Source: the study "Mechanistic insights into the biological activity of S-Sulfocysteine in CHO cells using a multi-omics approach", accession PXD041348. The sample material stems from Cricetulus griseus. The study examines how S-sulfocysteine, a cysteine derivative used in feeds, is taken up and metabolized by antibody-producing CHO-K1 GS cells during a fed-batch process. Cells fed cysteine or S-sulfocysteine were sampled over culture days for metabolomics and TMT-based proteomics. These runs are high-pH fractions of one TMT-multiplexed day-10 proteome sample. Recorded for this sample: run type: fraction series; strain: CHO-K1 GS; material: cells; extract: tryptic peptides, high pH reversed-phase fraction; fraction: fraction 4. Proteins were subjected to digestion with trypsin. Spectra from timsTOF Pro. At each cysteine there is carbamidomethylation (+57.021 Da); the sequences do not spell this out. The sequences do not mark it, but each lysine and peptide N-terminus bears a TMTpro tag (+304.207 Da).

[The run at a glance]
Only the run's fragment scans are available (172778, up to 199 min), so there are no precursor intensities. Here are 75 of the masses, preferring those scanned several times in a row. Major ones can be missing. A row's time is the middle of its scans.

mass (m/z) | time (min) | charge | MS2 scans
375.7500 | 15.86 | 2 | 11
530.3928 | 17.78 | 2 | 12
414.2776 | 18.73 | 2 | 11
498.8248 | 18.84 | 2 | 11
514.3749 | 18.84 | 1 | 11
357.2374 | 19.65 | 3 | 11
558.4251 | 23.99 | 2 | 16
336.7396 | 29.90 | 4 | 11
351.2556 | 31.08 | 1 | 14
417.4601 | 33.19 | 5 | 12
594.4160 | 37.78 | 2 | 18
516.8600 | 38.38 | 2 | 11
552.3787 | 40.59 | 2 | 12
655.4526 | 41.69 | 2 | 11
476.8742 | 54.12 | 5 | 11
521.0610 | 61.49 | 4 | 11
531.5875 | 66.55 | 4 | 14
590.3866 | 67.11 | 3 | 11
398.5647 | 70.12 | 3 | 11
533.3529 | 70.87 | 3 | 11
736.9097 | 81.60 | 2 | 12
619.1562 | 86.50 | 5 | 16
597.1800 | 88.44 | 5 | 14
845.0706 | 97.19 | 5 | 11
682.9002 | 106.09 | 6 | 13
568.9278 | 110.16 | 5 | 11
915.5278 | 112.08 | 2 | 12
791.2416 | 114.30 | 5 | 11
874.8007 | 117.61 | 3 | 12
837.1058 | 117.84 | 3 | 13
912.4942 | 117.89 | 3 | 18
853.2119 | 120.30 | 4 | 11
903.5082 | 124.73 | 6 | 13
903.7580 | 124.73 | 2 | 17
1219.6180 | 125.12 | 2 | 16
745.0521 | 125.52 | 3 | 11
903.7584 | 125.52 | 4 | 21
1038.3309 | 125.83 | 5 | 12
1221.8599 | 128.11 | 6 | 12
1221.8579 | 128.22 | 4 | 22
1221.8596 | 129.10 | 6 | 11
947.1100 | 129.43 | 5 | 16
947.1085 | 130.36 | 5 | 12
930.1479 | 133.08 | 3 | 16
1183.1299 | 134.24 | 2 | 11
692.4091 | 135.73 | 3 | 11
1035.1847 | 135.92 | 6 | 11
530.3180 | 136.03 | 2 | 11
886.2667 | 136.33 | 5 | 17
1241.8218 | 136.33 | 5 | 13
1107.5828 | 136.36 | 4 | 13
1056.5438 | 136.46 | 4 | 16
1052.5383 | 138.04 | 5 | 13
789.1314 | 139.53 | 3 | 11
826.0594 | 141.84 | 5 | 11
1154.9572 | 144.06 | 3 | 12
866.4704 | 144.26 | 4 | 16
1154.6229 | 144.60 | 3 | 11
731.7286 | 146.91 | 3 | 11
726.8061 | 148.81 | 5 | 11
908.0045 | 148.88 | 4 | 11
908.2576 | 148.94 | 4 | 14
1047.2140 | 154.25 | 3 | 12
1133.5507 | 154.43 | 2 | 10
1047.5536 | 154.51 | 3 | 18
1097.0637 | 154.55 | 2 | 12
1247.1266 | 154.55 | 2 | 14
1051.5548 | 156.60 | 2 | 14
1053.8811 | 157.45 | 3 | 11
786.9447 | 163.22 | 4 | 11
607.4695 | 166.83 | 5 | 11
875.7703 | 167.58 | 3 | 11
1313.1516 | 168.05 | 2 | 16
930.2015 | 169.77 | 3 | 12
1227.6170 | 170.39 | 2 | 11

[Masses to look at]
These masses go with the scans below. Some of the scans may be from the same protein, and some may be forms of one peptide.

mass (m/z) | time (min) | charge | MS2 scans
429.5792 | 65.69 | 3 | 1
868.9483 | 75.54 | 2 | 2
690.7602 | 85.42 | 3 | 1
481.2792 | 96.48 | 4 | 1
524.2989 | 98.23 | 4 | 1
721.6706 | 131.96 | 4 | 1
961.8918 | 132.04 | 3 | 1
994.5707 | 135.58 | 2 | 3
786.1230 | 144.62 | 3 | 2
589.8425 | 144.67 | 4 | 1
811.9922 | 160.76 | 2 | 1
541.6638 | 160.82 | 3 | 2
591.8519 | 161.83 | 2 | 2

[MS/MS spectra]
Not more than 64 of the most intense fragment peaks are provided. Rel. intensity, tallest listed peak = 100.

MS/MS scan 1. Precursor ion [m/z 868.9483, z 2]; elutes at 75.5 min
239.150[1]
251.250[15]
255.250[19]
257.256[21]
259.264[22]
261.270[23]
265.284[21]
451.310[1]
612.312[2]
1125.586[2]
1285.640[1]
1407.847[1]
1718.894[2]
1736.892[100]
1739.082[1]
Best candidate: FCPTCGSATK (60%)
Fragment ions: 612.31 (b2), 1125.59 (y8), 1285.64 (y9), 1736.89 (prec)

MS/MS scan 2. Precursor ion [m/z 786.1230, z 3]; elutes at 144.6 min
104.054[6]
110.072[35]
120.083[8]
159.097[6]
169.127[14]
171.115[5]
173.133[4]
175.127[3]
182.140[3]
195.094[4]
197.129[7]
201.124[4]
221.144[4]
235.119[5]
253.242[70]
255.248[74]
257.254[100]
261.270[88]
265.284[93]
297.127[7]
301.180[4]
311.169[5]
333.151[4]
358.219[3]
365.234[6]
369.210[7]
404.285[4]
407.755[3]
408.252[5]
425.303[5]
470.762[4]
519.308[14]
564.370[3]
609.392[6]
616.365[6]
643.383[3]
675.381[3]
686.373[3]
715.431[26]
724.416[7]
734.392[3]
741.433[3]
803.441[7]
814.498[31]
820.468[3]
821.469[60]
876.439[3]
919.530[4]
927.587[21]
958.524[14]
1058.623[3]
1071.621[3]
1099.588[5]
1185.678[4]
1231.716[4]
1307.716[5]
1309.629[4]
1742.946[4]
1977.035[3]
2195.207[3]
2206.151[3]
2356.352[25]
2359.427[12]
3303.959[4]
Best candidate: VDPVVIMQVIHPDGTK (99%)
Fragment ions: 104.05 (imm. M), 110.07 (imm. H), 404.29 (b1), 470.76 (y6-H2O++), 519.31 (b2), 609.39 (y3), 616.37 (b3), 715.43 (b4), 724.42 (y4), 814.50 (b5), 821.47 (y5), 919.53 (y14++), 927.59 (b6), 958.52 (y6), 1058.62 (b7), 1071.62 (y7), 2356.35 (prec)

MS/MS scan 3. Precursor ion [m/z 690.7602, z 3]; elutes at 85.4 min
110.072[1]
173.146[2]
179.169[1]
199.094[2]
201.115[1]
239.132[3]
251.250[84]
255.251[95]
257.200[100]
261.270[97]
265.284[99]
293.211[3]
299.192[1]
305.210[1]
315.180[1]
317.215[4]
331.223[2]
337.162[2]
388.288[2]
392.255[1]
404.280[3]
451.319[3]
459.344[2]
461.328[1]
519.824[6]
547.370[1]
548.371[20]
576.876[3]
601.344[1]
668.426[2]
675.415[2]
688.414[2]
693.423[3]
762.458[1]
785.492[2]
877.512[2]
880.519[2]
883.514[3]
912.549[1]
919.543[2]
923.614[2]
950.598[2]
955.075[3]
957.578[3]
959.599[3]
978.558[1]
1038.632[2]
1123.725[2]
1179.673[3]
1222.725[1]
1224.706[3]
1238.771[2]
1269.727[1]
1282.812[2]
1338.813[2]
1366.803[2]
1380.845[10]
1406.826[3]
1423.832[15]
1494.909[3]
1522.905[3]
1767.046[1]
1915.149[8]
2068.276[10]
Best candidate: SKVDISQGVPK (90%)
Fragment ions: 451.32 (y1), 519.82 (b4++), 548.37 (y2), 919.54 (y6), 923.61 (b3), 1038.63 (b4), 1338.81 (a7), 1366.80 (b7), 1423.83 (b8), 1494.91 (a9), 1522.91 (b9)

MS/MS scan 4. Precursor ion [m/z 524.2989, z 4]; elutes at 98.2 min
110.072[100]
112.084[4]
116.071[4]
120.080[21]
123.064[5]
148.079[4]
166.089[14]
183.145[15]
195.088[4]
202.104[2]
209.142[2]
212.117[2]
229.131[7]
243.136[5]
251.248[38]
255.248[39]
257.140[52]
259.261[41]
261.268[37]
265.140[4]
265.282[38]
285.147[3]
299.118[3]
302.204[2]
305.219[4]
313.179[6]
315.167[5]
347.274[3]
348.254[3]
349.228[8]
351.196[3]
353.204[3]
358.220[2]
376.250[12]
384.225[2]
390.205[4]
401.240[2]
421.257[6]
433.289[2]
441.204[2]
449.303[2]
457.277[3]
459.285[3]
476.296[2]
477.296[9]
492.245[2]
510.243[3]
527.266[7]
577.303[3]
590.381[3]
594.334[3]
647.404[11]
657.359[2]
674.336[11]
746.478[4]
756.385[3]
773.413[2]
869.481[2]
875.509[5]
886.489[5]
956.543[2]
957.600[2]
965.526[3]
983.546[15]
Best candidate: ATLGVEVHPLVFHTNR (99%)
Fragment ions: 110.07 (imm. H), 120.08 (imm. F), 348.25 (a1), 376.25 (b1), 390.21 (y3), 449.30 (a2), 457.28 (internal PLVF), 459.29 (b2-H2O), 477.30 (b2), 510.24 (y4-NH3), 527.27 (y4), 590.38 (b3), 594.33 (internal PLVFH), 647.40 (b4), 674.34 (y5), 746.48 (b5), 756.39 (y6-NH3), 773.41 (y6), 875.51 (b6), 886.49 (y7), 965.53 (y8-H2O), 983.55 (y8)

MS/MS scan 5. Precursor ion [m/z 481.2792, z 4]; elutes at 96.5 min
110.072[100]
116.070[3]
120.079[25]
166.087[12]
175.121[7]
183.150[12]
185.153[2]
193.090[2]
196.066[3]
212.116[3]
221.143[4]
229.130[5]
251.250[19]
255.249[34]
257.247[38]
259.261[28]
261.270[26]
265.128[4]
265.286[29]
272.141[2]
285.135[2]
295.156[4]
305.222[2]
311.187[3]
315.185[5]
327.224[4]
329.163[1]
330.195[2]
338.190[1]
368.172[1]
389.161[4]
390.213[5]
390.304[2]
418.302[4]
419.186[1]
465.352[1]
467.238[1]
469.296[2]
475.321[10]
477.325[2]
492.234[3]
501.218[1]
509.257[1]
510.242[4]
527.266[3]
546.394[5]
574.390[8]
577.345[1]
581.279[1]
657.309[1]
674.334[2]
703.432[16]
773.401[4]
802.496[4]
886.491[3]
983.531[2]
Against scan 4, the neutral mass is about 172.08 Da lighter. Recurring here: scan 4's y3, y4, y5, y6, y7 and y8. Moved by the same mass: that scan's b3 to 418.30 (b1 here), b4 to 475.32 (b2 here), b5 to 574.39 (b3 here), b6 to 703.43 (b4 here).
Best candidate: LGVEVHPLVFHTNR (99%)
Fragment ions: 110.07 (imm. H), 120.08 (imm. F), 175.12 (y1), 285.14 (internal FH), 329.16 (y5-NH3++), 390.21 (y3), 390.30 (a1), 418.30 (b1), 475.32 (b2), 509.26 (y4-H2O), 510.24 (y4-NH3), 527.27 (y4), 546.39 (a3), 574.39 (b3), 657.31 (y5-NH3), 674.33 (y5), 703.43 (b4), 773.40 (y6), 802.50 (b5), 886.49 (y7), 983.53 (y8)

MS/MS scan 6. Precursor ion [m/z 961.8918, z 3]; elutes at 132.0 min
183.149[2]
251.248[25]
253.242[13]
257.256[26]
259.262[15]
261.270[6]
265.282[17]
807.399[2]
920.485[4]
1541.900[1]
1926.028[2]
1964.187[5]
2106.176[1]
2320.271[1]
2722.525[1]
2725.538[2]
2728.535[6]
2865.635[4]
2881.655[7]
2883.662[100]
Best candidate: VCENIPIVLCGNKVDIK (90%)
Fragment ions: 807.40 (b4), 920.49 (b5), 1541.90 (y8), 1964.19 (y12), 2106.18 (b13), 2320.27 (b15), 2883.66 (prec)

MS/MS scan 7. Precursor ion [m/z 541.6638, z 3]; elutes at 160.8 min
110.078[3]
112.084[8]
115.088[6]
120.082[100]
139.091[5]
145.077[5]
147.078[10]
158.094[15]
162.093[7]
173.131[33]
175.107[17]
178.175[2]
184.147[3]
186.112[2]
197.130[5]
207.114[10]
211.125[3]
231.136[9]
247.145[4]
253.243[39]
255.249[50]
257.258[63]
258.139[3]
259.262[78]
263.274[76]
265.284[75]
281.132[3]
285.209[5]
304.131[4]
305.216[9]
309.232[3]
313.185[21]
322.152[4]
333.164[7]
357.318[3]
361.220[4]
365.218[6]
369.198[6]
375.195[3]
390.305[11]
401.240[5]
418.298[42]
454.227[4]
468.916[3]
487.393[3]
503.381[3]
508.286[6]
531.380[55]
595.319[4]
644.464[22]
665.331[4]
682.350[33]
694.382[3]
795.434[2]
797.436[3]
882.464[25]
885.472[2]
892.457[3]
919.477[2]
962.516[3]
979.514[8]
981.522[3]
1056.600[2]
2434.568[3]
Best candidate: ILLPSLSSFVSR (99%)
Fragment ions: 120.08 (imm. F), 158.09 (y1-NH3), 305.22 (tag ion), 333.16 (y6-NH3++), 361.22 (y3), 390.31 (a1), 418.30 (b1), 503.38 (a2), 508.29 (y4), 531.38 (b2), 595.32 (y5), 644.46 (b3), 682.35 (y6), 795.43 (y7), 882.46 (y8), 979.51 (y9)

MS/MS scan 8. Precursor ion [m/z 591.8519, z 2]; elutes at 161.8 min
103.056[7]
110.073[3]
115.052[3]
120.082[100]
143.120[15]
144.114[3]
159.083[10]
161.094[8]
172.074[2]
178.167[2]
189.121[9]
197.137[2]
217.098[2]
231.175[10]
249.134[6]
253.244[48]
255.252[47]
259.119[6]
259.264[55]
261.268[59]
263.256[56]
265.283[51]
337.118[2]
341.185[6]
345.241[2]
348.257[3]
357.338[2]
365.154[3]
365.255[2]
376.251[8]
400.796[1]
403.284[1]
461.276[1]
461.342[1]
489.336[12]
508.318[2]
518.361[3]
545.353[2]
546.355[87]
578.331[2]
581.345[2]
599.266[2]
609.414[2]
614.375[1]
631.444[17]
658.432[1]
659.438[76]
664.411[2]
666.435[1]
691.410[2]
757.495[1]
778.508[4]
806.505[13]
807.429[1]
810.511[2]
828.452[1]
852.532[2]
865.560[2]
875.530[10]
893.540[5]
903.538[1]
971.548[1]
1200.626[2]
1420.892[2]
Best candidate: ILQFSTGL (25%)
Fragment ions: 120.08 (imm. F), 189.12 (y2), 631.44 (a3), 659.44 (b3), 806.51 (b4), 875.53 (b5-H2O), 893.54 (b5)

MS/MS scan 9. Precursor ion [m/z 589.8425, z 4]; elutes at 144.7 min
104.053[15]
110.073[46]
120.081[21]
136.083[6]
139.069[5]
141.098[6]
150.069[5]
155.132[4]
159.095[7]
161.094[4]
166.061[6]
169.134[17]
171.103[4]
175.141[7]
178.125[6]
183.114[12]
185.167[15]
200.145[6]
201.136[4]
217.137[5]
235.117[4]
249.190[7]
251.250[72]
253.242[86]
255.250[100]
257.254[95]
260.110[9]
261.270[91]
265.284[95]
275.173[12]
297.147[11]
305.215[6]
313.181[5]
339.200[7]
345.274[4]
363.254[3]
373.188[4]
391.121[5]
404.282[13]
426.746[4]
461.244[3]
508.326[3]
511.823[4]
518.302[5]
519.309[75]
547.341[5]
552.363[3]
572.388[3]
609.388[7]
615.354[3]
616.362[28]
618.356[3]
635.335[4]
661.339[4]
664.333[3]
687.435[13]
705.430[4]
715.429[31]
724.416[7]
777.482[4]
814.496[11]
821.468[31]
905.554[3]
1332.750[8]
The same neutral mass as scan 2, in a different charge state and at about the same time. Shared peaks include that scan's b1, b2, b3, b4, b5, y3, y4 and y5.
Best candidate: VDPVVIMQVIHPDGTK (99%)
Fragment ions: 104.05 (imm. M), 110.07 (imm. H), 305.22 (tag ion), 373.19 (internal IMQ), 404.28 (b1), 519.31 (b2), 552.36 (y2), 609.39 (y3), 616.36 (b3), 687.44 (a4), 715.43 (b4), 724.42 (y4), 814.50 (b5), 821.47 (y5)

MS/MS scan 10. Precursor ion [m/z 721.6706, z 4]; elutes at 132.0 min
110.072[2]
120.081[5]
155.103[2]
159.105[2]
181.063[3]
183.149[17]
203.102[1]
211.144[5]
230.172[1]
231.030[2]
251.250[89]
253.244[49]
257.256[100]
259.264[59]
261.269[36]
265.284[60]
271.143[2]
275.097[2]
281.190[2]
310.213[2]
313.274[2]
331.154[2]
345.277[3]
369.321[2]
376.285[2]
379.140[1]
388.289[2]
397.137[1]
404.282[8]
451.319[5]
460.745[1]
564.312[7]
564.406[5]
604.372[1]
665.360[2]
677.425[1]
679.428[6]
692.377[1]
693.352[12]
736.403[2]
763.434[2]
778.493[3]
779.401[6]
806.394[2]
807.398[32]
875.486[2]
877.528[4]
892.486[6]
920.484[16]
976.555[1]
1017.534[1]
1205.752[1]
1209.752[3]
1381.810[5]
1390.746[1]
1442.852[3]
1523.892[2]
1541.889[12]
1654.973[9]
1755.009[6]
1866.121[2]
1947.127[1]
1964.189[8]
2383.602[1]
The same neutral mass as scan 6, in a different charge state and at about the same time. The peaks in common include scan 6's b4, b5, y8 and y12.
Best candidate: VCENIPIVLCGNKVDIK (99%)
Fragment ions: 310.21 (internal PIV), 376.29 (a1), 404.28 (b1), 451.32 (y1), 564.31 (b2), 564.41 (y2), 604.37 (internal GNK), 665.36 (a3), 679.43 (y3), 693.35 (b3), 778.49 (y4), 779.40 (a4), 807.40 (b4), 877.53 (y10++), 892.49 (a5), 920.48 (b5), 1017.53 (b6), 1523.89 (y8-H2O), 1541.89 (y8), 1654.97 (y9), 1947.13 (y12-NH3), 1964.19 (y12)

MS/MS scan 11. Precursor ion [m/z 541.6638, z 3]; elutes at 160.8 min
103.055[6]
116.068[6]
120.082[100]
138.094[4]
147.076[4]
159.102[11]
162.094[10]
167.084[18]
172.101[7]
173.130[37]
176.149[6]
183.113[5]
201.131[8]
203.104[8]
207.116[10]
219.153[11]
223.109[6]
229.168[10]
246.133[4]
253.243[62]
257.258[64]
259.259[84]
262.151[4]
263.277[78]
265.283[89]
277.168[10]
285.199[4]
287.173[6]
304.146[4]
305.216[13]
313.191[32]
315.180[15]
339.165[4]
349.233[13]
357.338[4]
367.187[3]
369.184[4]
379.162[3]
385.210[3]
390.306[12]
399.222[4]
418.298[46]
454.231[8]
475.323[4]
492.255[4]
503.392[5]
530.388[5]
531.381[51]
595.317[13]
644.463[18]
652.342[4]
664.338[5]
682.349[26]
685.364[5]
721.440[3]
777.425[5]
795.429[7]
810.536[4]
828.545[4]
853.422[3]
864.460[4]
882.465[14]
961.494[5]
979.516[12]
Same precursor as scan 7 and at about the same time. Shared peaks include that scan's b1, b2, b3, y5, y6, y7, y8 and y9.
Best candidate: ILLPSLSSFVSR (99%)
Fragment ions: 120.08 (imm. F), 246.13 (y4-NH3++), 262.15 (y2), 390.31 (a1), 418.30 (b1), 531.38 (b2), 595.32 (y5), 644.46 (b3), 664.34 (y6-H2O), 682.35 (y6), 777.43 (y7-H2O), 795.43 (y7), 810.54 (b5-H2O), 828.55 (b5), 864.46 (y8-H2O), 882.47 (y8), 979.52 (y9)

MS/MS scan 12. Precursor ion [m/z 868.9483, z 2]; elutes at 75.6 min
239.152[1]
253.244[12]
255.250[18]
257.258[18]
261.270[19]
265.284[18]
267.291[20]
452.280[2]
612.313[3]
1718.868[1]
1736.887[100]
Best candidate: FCPTCGSATK (60%)
Fragment ions: 452.28 (b1), 612.31 (b2), 1736.89 (prec)

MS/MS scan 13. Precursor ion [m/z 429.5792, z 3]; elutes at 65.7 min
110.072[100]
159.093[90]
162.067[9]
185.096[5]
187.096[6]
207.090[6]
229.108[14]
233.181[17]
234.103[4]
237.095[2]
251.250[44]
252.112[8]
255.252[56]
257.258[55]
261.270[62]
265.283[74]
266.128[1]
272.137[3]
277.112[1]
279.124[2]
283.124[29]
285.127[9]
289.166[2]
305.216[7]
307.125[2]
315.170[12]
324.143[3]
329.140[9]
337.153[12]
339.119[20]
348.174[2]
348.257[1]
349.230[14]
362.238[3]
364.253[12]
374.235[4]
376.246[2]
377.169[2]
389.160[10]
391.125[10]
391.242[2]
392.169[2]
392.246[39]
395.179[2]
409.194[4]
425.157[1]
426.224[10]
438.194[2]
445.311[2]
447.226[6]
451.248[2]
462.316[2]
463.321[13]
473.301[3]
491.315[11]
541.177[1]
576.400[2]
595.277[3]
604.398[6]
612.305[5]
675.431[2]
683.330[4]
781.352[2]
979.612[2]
Best candidate: SVLAWHNR (99%)
Fragment ions: 110.07 (imm. H), 159.09 (imm. W), 272.14 (y2-NH3), 289.17 (y2), 305.22 (tag ion), 364.25 (a1), 392.25 (b1), 409.19 (y3-NH3), 426.22 (y3), 463.32 (a2), 473.30 (b2-H2O), 491.32 (b2), 576.40 (a3), 595.28 (y4-NH3), 604.40 (b3), 612.31 (y4), 675.43 (b4), 683.33 (y5)

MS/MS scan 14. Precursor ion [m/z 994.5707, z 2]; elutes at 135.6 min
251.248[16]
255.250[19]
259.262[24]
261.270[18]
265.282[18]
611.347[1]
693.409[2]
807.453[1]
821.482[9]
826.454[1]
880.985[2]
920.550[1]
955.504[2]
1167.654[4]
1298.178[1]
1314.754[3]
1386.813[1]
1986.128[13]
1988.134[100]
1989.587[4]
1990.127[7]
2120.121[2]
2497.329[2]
Best candidate: STFSVEIVPICK (90%)
Fragment ions: 611.35 (y2), 821.48 (y4), 826.45 (b5), 920.55 (y5), 955.50 (b6), 1167.65 (b8), 1988.13 (prec)

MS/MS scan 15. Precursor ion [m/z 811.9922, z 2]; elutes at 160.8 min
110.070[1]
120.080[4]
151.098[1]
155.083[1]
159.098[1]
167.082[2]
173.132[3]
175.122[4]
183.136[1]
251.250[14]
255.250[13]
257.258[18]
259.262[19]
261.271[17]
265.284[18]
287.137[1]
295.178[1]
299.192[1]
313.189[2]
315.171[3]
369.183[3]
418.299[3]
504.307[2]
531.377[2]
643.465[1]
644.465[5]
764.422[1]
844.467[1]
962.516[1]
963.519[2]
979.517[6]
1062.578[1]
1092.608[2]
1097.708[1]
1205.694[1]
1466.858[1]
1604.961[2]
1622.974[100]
The same neutral mass as scan 7, in a different charge state and at about the same time. Shared peaks include that scan's b1, b2, b3 and y9.
Best candidate: ILLPSLSSFVSR (90%)
Fragment ions: 120.08 (imm. F), 175.12 (y1), 418.30 (b1), 531.38 (b2), 644.47 (b3), 979.52 (y9), 1092.61 (y10), 1097.71 (b8-H2O), 1205.69 (y11), 1622.97 (prec)

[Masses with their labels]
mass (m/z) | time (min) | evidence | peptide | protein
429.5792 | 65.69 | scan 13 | SVLAWHNR | NAD-capped RNA hydrolase NUDT12 (A0A8C2LJW4)
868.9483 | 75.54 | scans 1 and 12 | FCPTCGSATK (uncertain) | NAD-capped RNA hydrolase NUDT12 (A0A8C2LJW4), if the peptide is right
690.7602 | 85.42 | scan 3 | SKVDISQGVPK | Nmd3
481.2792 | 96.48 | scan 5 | LGVEVHPLVFHTNR | Ran
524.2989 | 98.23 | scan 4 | ATLGVEVHPLVFHTNR | Ran
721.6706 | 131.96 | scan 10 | VCENIPIVLCGNKVDIK | Ran
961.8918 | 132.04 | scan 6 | VCENIPIVLCGNKVDIK | Ran
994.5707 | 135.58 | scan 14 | STFSVEIVPICK | Nmd3
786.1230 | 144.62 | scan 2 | VDPVVIMQVIHPDGTK | NAD-capped RNA hydrolase NUDT12 (A0A8C2LJW4)
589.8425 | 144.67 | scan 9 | VDPVVIMQVIHPDGTK | NAD-capped RNA hydrolase NUDT12 (A0A8C2LJW4)
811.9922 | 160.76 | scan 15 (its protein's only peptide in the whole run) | ILLPSLSSFVSR | Get1 (rests on one peptide)
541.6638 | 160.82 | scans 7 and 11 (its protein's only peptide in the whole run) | ILLPSLSSFVSR | Get1 (rests on one peptide)
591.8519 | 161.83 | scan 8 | ILQFSTGL (only a guess) | NAD-capped RNA hydrolase NUDT12 (A0A8C2LJW4), if the peptide is right

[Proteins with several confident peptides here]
- Scans 2, 9 and 13: 2 peptides of NAD-capped RNA hydrolase NUDT12 (A0A8C2LJW4). These scans cover residues 273-280 and 321-336 of its 470 residues. Scans 1, 8 and 12 may belong here too.
- Scans 3 and 14: 2 peptides of 60S ribosomal export protein NMD3 (Nmd3, A0A9J7F542). These scans cover residues 38-48 and 240-251 of its 503 residues.
- Scans 4, 5, 6 and 10: 3 peptides of GTP-binding nuclear protein Ran (Ran, A0A8C2MF66). These scans cover residues 41-56 and 111-127 of its 216 residues.